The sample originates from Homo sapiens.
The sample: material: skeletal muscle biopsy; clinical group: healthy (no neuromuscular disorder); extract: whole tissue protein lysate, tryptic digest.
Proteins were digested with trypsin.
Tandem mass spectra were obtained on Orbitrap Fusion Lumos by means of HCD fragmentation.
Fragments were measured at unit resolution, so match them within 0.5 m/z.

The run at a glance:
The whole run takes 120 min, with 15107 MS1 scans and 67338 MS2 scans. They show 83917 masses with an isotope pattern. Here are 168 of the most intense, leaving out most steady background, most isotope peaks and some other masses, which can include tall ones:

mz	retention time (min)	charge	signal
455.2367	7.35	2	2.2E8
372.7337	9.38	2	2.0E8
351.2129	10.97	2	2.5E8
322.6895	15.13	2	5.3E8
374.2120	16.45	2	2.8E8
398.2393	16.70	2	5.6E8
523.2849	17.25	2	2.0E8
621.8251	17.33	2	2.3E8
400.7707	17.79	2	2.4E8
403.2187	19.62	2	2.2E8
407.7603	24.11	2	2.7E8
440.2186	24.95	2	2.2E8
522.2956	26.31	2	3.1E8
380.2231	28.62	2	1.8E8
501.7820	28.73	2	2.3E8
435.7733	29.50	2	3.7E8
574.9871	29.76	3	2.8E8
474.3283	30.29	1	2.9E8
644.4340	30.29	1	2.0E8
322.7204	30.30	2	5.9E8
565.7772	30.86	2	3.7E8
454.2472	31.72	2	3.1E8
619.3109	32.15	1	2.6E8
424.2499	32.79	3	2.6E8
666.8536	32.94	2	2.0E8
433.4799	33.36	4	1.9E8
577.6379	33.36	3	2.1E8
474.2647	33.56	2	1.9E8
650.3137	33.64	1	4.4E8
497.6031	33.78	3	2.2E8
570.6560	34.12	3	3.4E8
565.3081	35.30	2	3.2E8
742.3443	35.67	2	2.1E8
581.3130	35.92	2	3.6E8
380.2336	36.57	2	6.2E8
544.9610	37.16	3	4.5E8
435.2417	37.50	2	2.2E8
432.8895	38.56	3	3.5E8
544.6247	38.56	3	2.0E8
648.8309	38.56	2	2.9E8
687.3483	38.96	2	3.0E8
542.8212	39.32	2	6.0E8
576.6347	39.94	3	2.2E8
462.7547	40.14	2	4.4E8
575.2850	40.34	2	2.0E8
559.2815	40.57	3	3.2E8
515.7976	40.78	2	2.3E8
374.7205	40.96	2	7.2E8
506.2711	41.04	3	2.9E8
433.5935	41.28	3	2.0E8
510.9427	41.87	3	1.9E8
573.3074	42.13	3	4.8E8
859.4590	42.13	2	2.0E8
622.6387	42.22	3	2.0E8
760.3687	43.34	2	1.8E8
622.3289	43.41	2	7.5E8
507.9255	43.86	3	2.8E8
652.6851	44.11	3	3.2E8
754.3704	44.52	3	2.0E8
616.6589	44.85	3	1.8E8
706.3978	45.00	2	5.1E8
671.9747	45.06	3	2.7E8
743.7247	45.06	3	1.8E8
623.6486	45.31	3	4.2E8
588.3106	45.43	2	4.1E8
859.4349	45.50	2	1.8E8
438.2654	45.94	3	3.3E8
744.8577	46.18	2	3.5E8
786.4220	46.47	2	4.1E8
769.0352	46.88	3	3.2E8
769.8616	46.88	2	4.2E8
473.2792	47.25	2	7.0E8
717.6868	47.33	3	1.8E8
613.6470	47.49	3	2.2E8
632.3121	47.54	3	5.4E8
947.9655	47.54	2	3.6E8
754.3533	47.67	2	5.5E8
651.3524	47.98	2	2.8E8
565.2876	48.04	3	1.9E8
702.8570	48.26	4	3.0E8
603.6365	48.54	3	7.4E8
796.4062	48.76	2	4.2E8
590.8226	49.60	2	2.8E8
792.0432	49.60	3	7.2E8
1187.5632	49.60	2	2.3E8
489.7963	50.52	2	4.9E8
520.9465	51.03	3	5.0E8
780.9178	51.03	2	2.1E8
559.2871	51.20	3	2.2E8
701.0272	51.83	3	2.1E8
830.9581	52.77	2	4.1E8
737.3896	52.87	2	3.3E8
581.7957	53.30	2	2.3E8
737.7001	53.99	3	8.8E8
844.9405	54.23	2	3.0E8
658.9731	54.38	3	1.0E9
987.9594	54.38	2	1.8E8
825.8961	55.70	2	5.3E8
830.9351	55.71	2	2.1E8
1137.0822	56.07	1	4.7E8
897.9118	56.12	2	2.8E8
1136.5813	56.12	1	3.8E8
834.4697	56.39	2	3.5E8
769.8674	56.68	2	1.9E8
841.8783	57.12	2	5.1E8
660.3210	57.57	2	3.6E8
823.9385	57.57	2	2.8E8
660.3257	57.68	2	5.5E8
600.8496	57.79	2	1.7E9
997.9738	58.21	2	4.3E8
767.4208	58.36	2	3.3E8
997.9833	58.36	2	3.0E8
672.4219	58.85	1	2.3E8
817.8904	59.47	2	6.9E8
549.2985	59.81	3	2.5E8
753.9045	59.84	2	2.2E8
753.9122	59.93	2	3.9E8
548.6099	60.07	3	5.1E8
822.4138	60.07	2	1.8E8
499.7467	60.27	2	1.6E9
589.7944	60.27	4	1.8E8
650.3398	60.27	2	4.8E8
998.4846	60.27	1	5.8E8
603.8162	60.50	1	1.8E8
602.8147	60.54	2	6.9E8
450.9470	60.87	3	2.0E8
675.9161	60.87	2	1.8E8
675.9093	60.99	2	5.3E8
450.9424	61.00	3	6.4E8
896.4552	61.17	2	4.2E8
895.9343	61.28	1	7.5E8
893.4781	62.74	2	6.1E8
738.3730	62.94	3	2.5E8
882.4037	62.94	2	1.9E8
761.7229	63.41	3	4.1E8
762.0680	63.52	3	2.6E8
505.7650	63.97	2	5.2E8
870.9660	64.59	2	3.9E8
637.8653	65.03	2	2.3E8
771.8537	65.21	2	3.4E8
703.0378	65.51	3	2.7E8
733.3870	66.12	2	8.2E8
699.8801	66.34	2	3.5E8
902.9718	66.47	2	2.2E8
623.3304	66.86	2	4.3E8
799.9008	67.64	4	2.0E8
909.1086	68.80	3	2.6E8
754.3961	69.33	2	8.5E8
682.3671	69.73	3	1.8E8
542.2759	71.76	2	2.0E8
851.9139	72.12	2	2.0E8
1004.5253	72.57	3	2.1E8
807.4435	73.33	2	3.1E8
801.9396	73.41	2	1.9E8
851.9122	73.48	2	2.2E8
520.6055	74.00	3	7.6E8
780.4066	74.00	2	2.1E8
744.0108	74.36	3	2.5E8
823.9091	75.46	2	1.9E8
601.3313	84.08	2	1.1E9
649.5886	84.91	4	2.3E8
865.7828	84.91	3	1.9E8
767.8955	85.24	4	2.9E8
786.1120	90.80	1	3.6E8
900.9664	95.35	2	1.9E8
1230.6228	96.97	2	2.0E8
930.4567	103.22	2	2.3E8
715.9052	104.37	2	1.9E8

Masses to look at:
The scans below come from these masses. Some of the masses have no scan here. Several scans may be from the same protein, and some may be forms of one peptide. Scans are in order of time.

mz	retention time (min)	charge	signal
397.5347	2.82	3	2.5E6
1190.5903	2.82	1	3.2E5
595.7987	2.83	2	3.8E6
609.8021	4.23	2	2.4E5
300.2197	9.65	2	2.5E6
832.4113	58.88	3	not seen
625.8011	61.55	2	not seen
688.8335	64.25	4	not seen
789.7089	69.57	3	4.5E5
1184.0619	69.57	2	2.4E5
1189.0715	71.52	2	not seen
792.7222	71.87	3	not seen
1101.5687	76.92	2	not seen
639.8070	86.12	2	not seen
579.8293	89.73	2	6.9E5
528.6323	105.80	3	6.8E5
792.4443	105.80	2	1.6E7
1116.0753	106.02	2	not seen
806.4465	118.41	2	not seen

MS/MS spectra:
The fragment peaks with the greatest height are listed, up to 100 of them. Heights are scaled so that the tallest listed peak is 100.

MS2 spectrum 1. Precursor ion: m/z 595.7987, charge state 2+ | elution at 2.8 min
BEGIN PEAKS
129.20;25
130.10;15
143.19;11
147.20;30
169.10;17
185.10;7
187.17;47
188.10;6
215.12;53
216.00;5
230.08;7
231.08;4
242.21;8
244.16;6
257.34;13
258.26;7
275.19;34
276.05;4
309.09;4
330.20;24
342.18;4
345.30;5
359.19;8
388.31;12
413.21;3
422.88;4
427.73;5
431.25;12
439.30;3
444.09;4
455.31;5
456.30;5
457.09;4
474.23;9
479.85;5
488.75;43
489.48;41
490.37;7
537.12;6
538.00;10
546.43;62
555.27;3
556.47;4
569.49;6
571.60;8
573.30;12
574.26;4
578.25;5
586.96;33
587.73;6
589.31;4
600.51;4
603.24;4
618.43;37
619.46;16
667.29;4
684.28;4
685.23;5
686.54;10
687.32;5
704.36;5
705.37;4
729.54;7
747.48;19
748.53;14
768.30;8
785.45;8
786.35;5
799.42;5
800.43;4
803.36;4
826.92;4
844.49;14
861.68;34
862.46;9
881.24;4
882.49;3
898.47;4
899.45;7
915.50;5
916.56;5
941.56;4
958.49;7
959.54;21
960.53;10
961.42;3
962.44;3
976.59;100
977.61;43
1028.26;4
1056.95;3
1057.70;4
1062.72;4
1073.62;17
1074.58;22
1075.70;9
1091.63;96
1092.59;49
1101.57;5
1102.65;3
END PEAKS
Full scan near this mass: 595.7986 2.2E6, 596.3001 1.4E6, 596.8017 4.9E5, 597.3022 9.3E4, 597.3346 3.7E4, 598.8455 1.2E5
Proposed peptides:
1. VDDNEETIKK - firm, 99%
Fragment annotation: 129.20: y1-H2O; 147.20: y1; 187.17: a2; 215.12: b2; 257.34: y2-H2O; 275.19: y2; 330.20: b3; 388.31: y3; 431.25: y7 2+; 488.75: y8 2+; 489.48: y4; 490.37: y4 M+1; 546.43: y9 2+; 555.27: b5-H2O; 573.30: b5; 574.26: b5 M+1; 586.96: precursor-H2O 2+; 600.51: y5-H2O; 618.43: y5; 619.46: y5 M+1; 684.28: b6-H2O; 685.23: b6-NH3; 729.54: y6-H2O; 747.48: y6; 785.45: b7-H2O; 803.36: b7; 844.49: y7-NH3; 861.68: y7; 898.47: b8-H2O; 899.45: b8-NH3; 916.56: b8; 958.49: y8-H2O; 959.54: y8-NH3; 960.53: y8-NH3 M+1; 976.59: y8; 977.61: y8 M+1; 1073.62: y9-H2O; 1074.58: y9-NH3; 1075.70: y9-NH3 M+1; 1091.63: y9; 1092.59: y9 M+1

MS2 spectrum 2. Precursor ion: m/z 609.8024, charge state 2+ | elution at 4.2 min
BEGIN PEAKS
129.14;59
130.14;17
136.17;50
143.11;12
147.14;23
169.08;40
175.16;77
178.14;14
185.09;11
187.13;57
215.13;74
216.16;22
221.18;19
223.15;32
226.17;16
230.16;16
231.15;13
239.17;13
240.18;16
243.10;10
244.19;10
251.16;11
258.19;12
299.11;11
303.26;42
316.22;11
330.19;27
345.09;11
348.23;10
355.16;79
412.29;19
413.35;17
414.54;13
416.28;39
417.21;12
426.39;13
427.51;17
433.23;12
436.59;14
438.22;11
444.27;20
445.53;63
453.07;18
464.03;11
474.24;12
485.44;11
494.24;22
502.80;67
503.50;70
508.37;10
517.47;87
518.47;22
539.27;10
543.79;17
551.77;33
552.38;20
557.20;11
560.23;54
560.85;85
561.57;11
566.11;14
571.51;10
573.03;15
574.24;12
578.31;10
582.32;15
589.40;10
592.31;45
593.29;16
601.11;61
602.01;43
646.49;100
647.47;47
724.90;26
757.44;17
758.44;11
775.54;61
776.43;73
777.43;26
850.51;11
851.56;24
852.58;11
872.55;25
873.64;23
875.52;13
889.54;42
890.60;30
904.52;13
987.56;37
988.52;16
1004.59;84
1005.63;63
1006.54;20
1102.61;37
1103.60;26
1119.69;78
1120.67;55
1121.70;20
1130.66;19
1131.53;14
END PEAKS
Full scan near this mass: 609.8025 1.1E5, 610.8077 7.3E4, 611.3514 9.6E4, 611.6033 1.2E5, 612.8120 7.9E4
Against scan 1, the neutral mass is about 28.01 Da heavier. Shared peaks include that scan's b2, b3 and y1. Shifted by that mass: that scan's y2 to 303.26, y4 to 517.47, y5 to 646.49, y6 to 775.54, y7 to 889.54.
Proposed peptides:
1. VDDNEETIK(+27.99)K - good, 85%
Fragment annotation: 129.14: y1-H2O; 147.14: y1; 187.13: a2; 215.13: b2; 303.26: y2; 330.19: b3; 416.28: y3 or a4; 444.27: b4; 445.53: y7 2+; 502.80: y8 2+; 517.47: y4; 518.47: y4 M+1; 601.11: precursor-H2O 2+; 646.49: y5; 647.47: y5 M+1; 775.54: y6; 872.55: y7-NH3; 889.54: y7; 890.60: y7 M+1; 1004.59: y8; 1005.63: y8 M+1; 1119.69: y9; 1120.67: y9 M+1

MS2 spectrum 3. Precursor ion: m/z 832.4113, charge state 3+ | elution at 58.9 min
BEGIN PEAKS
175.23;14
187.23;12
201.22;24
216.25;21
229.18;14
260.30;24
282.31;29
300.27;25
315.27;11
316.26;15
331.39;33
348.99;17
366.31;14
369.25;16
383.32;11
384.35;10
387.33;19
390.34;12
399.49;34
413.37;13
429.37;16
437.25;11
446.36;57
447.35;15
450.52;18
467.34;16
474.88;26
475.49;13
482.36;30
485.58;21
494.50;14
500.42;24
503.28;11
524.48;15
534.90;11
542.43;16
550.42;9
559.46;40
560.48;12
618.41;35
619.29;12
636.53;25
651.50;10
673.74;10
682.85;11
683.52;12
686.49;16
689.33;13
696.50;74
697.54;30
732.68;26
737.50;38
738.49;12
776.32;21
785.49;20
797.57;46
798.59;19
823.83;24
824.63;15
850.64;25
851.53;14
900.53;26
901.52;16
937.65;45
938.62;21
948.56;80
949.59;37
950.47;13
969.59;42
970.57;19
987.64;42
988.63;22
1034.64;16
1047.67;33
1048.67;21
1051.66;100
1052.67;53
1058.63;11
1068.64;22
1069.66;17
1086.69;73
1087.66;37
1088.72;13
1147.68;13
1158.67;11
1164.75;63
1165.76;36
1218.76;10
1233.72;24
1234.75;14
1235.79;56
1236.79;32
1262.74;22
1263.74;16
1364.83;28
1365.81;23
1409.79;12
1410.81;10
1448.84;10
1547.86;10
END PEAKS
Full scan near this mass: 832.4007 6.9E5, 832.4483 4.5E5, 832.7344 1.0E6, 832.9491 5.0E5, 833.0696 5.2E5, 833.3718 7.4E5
Proposed peptides:
1. KVNAEGSVDSVFSQVC(+47.98)THLDALK - good, 90%
Fragment annotation: 260.30: y2; 300.27: b6 2+; 331.39: y3; 348.99: y6 2+; 399.49: y7 2+; 413.37: b4; 429.37: y4-NH3; 446.36: y4; 447.35: y4 M+1; 474.88: y8 2+; 494.50: b10 2+; 524.48: y9 2+ or b5-H2O; 534.90: b11-H2O 2+; 542.43: b5; 559.46: y5; 560.48: y5 M+1; 686.49: b7; 696.50: y6; 697.54: y6 M+1; 785.49: b8; 797.57: y7; 900.53: b9 or b17 2+; 948.56: y8; 949.59: y8 M+1; 987.64: b10; 988.63: b10 M+1; 1047.67: y9; 1048.67: y9 M+1; 1068.64: b11-H2O or y20-H2O 2+; 1086.69: b11; 1087.66: b11 M+1; 1158.67: y10-NH3; 1233.72: b12; 1234.75: b12 M+1; 1262.74: y11; 1263.74: y11 M+1; 1409.79: y12; 1410.81: y12 M+1; 1448.84: b14; 1547.86: b15

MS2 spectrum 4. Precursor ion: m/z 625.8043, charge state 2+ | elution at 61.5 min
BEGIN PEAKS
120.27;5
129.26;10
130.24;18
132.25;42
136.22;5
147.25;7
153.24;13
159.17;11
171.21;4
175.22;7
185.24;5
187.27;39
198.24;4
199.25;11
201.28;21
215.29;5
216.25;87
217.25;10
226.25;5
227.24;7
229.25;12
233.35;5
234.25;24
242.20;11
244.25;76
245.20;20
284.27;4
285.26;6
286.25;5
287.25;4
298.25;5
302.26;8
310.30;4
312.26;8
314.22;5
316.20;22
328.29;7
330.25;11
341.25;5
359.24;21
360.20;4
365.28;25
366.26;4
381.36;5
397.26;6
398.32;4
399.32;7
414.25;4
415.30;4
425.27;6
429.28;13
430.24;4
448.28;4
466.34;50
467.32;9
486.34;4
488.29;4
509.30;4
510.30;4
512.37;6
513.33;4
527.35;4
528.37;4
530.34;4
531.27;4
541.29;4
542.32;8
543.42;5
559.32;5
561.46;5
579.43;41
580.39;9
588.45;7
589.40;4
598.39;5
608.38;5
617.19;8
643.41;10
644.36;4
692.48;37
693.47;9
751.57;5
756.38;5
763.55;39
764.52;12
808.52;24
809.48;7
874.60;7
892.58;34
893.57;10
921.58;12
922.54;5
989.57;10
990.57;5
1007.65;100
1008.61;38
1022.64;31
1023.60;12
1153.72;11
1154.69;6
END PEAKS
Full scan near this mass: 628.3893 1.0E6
Proposed peptides:
1. GWDEALLTMSK - firm, 99%
Fragment annotation: 129.26: y1-H2O; 130.24: y1-NH3; 147.25: y1; 159.17: Imm-W; 216.25: a2; 226.25: b2-H2O; 234.25: y2; 244.25: b2; 341.25: b3-H2O; 359.24: b3; 360.20: b3 M+1; 365.28: y3; 366.26: y3 M+1; 448.28: y4-H2O; 466.34: y4; 467.32: y4 M+1; 488.29: b4; 541.29: b5-H2O; 559.32: b5; 561.46: y5-H2O; 579.43: y5; 580.39: y5 M+1; 692.48: y6; 693.47: y6 M+1; 763.55: y7; 764.52: y7 M+1; 874.60: y8-H2O; 892.58: y8; 893.57: y8 M+1; 989.57: y9-H2O or a9; 1007.65: y9; 1008.61: y9 M+1

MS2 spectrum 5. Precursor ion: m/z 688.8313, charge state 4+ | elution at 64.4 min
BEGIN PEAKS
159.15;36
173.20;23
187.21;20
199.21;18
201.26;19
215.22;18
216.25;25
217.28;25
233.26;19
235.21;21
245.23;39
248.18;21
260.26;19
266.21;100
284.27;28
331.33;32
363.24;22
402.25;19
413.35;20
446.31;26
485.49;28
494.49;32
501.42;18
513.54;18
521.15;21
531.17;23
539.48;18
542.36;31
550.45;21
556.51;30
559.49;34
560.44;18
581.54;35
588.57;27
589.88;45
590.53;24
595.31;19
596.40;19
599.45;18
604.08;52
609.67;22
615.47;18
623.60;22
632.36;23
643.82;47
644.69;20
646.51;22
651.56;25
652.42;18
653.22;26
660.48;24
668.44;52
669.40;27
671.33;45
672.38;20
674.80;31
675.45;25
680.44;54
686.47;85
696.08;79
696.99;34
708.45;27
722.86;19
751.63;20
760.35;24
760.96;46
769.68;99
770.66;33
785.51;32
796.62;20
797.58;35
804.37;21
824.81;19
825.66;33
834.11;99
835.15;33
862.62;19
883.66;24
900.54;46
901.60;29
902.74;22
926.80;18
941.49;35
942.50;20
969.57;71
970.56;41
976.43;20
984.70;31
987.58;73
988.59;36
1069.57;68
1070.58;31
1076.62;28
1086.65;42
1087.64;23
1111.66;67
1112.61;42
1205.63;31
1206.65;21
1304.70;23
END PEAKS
Against scan 3, the neutral mass is about 257.08 Da heavier. Shared peaks include that scan's b10, b10 2+, b11, y2, y3, y4, y5 and y7. Shifted by that mass: scan 3's y8 to 1205.63, y9 to 1304.70.
Proposed peptides:
1. KVNAEGSVDSVFSQVC(+305.07)THLDALK - good, 85%
Fragment annotation: 260.26: y2; 331.33: y3; 413.35: b4; 446.31: y4; 494.49: b10 2+; 542.36: b5; 556.51: y12 3+; 559.49: y5; 599.45: b6; 668.44: b7-H2O; 686.47: b7; 760.35: y11 2+; 785.51: b8; 797.58: y7; 834.11: y12 2+; 883.66: y13 2+; 900.54: b9; 901.60: b9 M+1; 969.57: b10-H2O or b16-H2O 2+; 984.70: y15 2+; 987.58: b10; 988.59: b10 M+1; 1086.65: b11; 1087.64: b11 M+1; 1205.63: y8; 1206.65: y8 M+1; 1304.70: y9

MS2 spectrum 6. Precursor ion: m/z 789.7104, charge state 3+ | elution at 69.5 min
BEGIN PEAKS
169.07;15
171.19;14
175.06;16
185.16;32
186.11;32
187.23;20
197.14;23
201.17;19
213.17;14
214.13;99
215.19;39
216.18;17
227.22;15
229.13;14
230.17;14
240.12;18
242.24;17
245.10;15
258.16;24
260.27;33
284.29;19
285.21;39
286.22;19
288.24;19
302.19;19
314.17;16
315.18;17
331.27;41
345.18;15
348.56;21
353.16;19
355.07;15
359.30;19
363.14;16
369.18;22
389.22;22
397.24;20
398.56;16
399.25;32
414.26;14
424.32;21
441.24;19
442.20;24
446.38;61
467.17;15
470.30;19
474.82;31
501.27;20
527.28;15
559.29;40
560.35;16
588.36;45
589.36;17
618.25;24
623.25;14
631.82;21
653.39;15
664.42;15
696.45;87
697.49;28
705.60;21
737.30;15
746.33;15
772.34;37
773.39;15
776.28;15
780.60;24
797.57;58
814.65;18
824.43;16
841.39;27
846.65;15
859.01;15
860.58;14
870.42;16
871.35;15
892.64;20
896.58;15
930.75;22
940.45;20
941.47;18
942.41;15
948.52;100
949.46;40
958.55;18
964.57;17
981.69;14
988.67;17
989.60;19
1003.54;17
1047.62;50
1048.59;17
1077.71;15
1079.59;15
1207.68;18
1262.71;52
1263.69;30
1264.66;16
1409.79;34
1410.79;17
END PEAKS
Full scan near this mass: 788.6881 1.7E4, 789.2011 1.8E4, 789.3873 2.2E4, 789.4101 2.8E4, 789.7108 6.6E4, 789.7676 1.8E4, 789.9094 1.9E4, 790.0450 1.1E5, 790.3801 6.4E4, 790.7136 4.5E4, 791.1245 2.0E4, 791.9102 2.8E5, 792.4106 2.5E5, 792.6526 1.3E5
Against scan 3, this peptide measures about 128.10 Da lighter. Recurring here: that scan's y6, y7, y7 2+, y8, y8 2+, y9, y11 and y12. Moved by the same mass: that scan's b4 to 285.21 (b3 here), b5 to 414.26 (b4 here), b11 to 958.55 (b10 here).
Proposed peptides:
1. VNAEGSVDSVFSQVC(+47.98)THLDALK - good, 90%
Fragment annotation: 186.11: a2; 197.14: b2-NH3; 214.13: b2; 242.24: y2-H2O; 260.27: y2; 285.21: b3; 331.27: y3; 397.24: b4-NH3; 399.25: y7 2+; 414.26: b4; 446.38: y4; 474.82: y8 2+; 559.29: y5; 560.35: y5 M+1; 631.82: y11 2+; 696.45: y6; 697.49: y6 M+1; 705.60: y12 2+; 772.34: b8; 773.39: b8 M+1; 797.57: y7; 841.39: b9-H2O; 948.52: y8; 949.46: y8 M+1; 958.55: b10; 1047.62: y9; 1048.59: y9 M+1; 1077.71: y20 2+; 1262.71: y11; 1263.69: y11 M+1; 1409.79: y12; 1410.79: y12 M+1

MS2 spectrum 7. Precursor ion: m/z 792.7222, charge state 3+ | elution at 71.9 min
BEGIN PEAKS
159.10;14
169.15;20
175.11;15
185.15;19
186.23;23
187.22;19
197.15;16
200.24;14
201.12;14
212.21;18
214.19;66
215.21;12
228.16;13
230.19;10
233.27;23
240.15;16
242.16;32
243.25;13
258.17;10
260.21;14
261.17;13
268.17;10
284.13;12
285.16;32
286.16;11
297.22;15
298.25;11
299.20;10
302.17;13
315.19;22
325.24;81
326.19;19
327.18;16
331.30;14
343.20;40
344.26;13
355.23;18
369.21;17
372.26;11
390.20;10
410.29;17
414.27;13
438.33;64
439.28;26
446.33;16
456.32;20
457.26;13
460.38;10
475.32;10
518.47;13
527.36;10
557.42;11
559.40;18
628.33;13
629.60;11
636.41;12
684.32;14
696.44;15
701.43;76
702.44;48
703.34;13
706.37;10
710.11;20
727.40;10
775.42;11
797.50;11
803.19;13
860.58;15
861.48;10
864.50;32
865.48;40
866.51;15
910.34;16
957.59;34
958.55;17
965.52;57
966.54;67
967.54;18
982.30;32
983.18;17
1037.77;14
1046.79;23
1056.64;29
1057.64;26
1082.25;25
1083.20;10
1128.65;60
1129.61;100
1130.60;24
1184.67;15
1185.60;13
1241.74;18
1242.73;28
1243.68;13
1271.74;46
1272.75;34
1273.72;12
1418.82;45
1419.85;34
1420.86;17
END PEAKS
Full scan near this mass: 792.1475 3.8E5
Against scan 6, the neutral mass is about 9.04 Da heavier. The peaks in common include scan 6's b3, b4, y2, y3, y4, y5, y6 and y7. Shifted by that mass, divided by the ion's charge: scan 6's y8 to 957.59, y9 to 1056.64, y11 to 1271.74, y12 to 1418.82, y12 2+ to 710.11.
Proposed peptides:
1. VNAEGSVDSVFSQVC(+57.02)THLDALK - firm, 99%
Fragment annotation: 186.23: a2; 197.15: b2-NH3; 214.19: b2; 260.21: y2; 268.17: b3-NH3; 285.16: b3; 331.30: y3; 414.27: b4; 446.33: y4; 559.40: y5; 636.41: y11 2+ or y17 3+; 696.44: y6; 710.11: y12 2+; 797.50: y7; 803.19: y14 2+; 860.58: y15 2+; 910.34: y16 2+; 957.59: y8; 982.30: y18 2+; 1046.79: y19 2+; 1056.64: y9; 1082.25: y20 2+; 1184.67: y10; 1185.60: y10 M+1; 1271.74: y11; 1272.75: y11 M+1; 1418.82: y12; 1419.85: y12 M+1

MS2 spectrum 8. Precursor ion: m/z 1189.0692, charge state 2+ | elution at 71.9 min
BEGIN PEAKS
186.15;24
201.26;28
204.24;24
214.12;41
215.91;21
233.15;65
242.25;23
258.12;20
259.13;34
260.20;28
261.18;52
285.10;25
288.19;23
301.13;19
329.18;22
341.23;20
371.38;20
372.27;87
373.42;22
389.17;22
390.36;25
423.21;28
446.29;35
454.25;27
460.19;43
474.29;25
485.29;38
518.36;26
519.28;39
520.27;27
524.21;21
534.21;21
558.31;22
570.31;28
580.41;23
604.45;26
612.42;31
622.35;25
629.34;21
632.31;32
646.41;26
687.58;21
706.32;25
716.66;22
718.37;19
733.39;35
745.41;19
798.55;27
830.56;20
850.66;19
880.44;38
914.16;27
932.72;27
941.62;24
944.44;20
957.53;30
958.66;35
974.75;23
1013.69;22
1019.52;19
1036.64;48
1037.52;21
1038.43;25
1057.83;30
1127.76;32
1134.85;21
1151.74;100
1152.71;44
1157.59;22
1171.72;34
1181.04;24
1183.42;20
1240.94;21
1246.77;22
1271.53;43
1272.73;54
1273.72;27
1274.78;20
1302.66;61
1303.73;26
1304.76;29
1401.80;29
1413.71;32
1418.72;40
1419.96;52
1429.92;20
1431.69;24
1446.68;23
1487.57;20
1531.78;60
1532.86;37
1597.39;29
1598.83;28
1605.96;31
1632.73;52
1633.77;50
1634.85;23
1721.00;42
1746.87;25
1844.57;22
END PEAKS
Proposed peptides: no reliable match

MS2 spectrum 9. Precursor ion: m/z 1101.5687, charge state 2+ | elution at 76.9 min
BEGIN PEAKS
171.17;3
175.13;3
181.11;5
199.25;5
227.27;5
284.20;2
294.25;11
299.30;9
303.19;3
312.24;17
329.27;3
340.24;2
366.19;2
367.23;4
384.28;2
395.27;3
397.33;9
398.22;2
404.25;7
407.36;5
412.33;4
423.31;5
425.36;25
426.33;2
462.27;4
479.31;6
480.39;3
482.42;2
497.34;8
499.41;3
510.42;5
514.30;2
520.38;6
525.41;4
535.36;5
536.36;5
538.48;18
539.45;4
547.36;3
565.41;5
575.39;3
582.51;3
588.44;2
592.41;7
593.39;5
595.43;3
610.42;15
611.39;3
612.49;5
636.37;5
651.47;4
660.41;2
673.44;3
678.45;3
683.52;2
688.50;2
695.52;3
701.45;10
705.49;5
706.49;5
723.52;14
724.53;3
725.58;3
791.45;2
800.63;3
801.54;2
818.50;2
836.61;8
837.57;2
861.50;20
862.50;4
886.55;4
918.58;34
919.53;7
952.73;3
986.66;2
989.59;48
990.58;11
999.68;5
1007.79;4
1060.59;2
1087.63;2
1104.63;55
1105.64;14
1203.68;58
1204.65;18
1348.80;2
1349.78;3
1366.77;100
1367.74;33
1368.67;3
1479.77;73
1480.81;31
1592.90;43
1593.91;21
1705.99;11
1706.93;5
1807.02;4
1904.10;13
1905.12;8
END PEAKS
Proposed peptides: unidentified

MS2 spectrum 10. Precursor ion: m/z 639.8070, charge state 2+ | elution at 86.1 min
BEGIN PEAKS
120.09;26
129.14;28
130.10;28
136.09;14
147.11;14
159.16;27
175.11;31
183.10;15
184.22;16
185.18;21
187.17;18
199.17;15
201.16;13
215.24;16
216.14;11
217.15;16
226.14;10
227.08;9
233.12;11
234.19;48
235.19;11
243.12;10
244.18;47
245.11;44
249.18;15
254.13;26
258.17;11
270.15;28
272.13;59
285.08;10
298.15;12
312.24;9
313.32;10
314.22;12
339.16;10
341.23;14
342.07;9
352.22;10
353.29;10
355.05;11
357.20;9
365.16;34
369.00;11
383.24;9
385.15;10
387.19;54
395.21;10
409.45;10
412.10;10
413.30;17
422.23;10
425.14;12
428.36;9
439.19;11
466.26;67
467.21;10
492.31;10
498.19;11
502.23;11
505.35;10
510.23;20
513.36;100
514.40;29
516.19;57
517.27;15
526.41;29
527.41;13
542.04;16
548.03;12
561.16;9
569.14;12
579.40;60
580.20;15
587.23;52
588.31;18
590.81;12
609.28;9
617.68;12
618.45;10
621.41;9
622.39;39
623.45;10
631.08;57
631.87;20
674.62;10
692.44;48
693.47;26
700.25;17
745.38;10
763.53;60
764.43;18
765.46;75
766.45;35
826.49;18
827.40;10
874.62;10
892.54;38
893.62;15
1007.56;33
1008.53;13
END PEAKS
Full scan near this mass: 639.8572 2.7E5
Against scan 4, this peptide measures about 28.01 Da heavier. Shared peaks include scan 4's y2, y3, y4, y5, y6, y7, y8 and y9. Shifted by that mass: that scan's b2 to 272.13, b3 to 387.19, b4 to 516.19, b5 to 587.23.
Proposed peptides:
1. (+27.99)-GWDEALLTMSK - good, 90%
Fragment annotation: 129.14: y1-H2O; 147.11: y1; 159.16: Imm-W; 217.15: y2-NH3; 234.19: y2; 244.18: a2; 254.13: b2-H2O; 272.13: b2; 365.16: y3; 387.19: b3; 466.26: y4; 467.21: y4 M+1; 498.19: b4-H2O; 516.19: b4; 517.27: b4 M+1; 579.40: y5; 580.20: y5 M+1; 587.23: b5; 588.31: b5 M+1; 631.08: precursor-H2O 2+; 692.44: y6; 693.47: y6 M+1; 700.25: b6; 763.53: y7; 764.43: y7 M+1; 892.54: y8; 893.62: y8 M+1; 1007.56: y9; 1008.53: y9 M+1

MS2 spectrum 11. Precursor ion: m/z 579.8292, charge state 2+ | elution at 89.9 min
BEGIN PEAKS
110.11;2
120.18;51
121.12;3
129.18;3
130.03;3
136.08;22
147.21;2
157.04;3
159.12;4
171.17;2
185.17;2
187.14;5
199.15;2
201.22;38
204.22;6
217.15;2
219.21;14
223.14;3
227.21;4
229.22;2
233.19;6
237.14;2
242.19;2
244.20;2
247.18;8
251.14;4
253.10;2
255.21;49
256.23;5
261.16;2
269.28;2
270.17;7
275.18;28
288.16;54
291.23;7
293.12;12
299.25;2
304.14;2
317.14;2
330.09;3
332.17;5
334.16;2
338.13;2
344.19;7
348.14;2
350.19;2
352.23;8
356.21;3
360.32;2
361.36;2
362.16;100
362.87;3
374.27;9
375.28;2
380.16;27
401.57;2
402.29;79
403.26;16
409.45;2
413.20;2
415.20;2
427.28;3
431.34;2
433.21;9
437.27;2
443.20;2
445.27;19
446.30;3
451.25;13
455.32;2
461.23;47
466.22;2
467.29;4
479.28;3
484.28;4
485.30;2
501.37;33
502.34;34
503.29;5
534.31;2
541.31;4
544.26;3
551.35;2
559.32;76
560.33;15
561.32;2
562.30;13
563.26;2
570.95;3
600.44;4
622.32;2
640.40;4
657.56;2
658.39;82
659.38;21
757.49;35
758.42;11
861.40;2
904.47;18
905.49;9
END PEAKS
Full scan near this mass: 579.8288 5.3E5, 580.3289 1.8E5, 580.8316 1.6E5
Proposed peptides:
1. (+27.99)-IIFVVGGPGSGK - good, 85%
Fragment annotation: 120.18: Imm-F; 129.18: y1-H2O; 147.21: y1; 187.14: y2-NH3; 204.22: y2; 227.21: a2; 255.21: b2; 291.23: y3; 374.27: a3; 402.29: b3; 403.26: b3 M+1; 427.28: y5-H2O; 445.27: y5; 446.30: y5 M+1; 501.37: b4; 502.34: y6; 503.29: y6 M+1; 541.31: y7-H2O; 559.32: y7; 560.33: y7 M+1; 570.95: precursor-H2O 2+; 600.44: b5; 658.39: y8; 659.38: y8 M+1; 757.49: y9; 758.42: y9 M+1; 904.47: y10; 905.49: y10 M+1

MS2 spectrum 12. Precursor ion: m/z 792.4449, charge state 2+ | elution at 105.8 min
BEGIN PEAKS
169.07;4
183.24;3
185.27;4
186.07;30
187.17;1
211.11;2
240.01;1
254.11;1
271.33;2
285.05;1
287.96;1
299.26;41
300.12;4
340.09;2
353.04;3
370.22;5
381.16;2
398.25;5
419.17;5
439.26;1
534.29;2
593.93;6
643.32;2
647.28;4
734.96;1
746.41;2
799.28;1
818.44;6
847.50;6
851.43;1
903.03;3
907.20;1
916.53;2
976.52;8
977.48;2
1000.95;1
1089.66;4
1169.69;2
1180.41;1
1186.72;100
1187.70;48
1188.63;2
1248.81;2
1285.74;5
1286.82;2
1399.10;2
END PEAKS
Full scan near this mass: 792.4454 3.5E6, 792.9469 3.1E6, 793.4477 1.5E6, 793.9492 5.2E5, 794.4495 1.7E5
Proposed peptides:
1. GQLVPLETVLDMLR - firm, 99%
Fragment annotation: 169.07: b2-NH3; 186.07: b2; 299.26: b3; 370.22: a4; 398.25: b4; 419.17: y3; 534.29: y4; 593.93: y10 2+; 643.32: y11 2+; 647.28: y5; 746.41: y6; 847.50: y7; 976.52: y8; 977.48: y8 M+1; 1089.66: y9; 1186.72: y10; 1187.70: y10 M+1; 1285.74: y11; 1286.82: y11 M+1

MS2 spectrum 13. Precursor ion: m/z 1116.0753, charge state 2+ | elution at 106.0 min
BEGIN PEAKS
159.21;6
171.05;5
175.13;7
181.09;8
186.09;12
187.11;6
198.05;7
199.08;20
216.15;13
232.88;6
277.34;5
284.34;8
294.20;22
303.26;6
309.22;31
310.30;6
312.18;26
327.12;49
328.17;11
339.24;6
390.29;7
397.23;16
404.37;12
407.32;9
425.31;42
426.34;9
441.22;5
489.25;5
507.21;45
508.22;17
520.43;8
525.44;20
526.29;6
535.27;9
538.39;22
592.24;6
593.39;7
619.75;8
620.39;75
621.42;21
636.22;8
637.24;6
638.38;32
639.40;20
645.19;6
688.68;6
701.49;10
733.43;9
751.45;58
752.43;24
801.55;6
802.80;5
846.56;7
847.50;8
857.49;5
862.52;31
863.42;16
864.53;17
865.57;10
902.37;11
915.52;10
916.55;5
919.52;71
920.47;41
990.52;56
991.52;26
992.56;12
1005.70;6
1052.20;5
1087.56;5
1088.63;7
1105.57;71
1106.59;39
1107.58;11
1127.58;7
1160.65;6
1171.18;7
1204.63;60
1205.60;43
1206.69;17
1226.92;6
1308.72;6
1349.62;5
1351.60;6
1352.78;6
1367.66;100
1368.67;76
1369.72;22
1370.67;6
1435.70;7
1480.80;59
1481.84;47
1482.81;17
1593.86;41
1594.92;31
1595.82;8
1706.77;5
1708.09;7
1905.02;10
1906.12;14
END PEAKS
Proposed peptides:
1. (+27.99)-IGQPTLLLYVDAGPETMTQR - tentative, 60%
Fragment annotation: 171.05: a2; 175.13: y1; 181.09: b2-H2O; 199.08: b2; 303.26: y2; 309.22: b3-H2O; 327.12: b3; 404.37: y3; 407.32: b4-NH3; 525.44: b5; 526.29: b5 M+1; 535.27: y4; 620.39: b6-H2O; 636.22: y5; 638.38: b6; 733.43: b7-H2O; 751.45: b7; 752.43: b7 M+1; 846.56: b8-H2O; 847.50: b8-NH3; 862.52: y7; 863.42: y7 M+1; 864.53: b8; 865.57: b8 M+1; 902.37: y8-NH3; 919.52: y8; 920.47: y8 M+1; 990.52: y9; 991.52: y9 M+1; 1087.56: y10-H2O; 1088.63: y10-NH3; 1105.57: y10; 1106.59: y10 M+1; 1204.63: y11; 1205.60: y11 M+1; 1349.62: y12-H2O; 1352.78: b13-NH3; 1367.66: y12; 1368.67: y12 M+1; 1480.80: y13; 1481.84: y13 M+1; 1593.86: y14; 1594.92: y14 M+1; 1905.02: y17; 1906.12: y17 M+1

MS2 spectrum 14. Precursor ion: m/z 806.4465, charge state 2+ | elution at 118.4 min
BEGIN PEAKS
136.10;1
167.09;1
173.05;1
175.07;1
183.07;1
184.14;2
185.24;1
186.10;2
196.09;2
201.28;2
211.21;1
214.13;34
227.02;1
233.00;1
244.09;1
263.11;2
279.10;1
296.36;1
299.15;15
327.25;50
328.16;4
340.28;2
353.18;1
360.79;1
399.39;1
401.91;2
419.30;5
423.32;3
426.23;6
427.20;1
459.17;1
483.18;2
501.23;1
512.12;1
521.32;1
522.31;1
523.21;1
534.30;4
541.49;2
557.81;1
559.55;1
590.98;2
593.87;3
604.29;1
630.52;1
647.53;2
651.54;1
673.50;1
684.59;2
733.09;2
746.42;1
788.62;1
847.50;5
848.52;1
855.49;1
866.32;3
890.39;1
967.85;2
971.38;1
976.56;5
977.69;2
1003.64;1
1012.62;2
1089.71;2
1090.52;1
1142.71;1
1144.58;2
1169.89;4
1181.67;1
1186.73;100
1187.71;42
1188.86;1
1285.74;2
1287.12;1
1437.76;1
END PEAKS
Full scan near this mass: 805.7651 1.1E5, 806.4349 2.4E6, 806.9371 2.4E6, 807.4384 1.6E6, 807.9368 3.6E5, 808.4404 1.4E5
Relative to scan 12, this peptide measures about 28.00 Da heavier. The peaks in common include that scan's y3, y4, y7, y8, y10, y10 2+ and y11. Moved by the same mass: that scan's b2 to 214.13, b3 to 327.25, b4 to 426.23.
Proposed peptides:
1. (+27.99)-GQLVPLETVLDMLR - good, 90%
Fragment annotation: 214.13: b2; 299.15: a3; 327.25: b3; 419.30: y3; 426.23: b4; 427.20: b4 M+1; 534.30: y4; 593.87: y10 2+; 847.50: y7; 866.32: b8; 976.56: y8; 977.69: y8 M+1; 1186.73: y10; 1187.71: y10 M+1; 1285.74: y11

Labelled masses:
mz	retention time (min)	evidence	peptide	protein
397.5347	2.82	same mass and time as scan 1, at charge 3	VDDNEETIKK	AK1
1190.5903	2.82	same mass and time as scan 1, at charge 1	VDDNEETIKK	AK1
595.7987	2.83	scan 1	VDDNEETIKK	AK1
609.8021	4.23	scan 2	VDDNEETIK(+27.99)K	AK1
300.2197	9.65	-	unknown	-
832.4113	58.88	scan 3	KVNAEGSVDSVFSQVC(+47.98)THLDALK	AK1
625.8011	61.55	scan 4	GWDEALLTMSK	FKBP3
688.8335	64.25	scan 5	KVNAEGSVDSVFSQVC(+305.07)THLDALK	AK1
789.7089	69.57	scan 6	VNAEGSVDSVFSQVC(+47.98)THLDALK	AK1
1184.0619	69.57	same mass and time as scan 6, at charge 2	VNAEGSVDSVFSQVC(+47.98)THLDALK	AK1
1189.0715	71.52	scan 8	unknown	-
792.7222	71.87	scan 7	VNAEGSVDSVFSQVC(+57.02)THLDALK	AK1
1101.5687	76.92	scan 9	unknown	-
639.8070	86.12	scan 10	(+27.99)-GWDEALLTMSK	FKBP3
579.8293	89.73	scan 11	(+27.99)-IIFVVGGPGSGK	AK1
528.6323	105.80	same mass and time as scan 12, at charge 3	GQLVPLETVLDMLR	AK1
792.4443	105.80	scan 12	GQLVPLETVLDMLR	AK1
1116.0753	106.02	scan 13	(+27.99)-IGQPTLLLYVDAGPETMTQR (uncertain)	AK1, if the peptide is right
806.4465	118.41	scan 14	(+27.99)-GQLVPLETVLDMLR	AK1

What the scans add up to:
- Scans 1, 2, 3, 5, 6, 7, 11, 12 and 14: 5 peptides of Adenylate kinase isoenzyme 1 (AK1, P00568). These scans cover residues 10-21, 64-77, 139-148 and 172-194 of its 194 residues. Scan 13 may belong here too.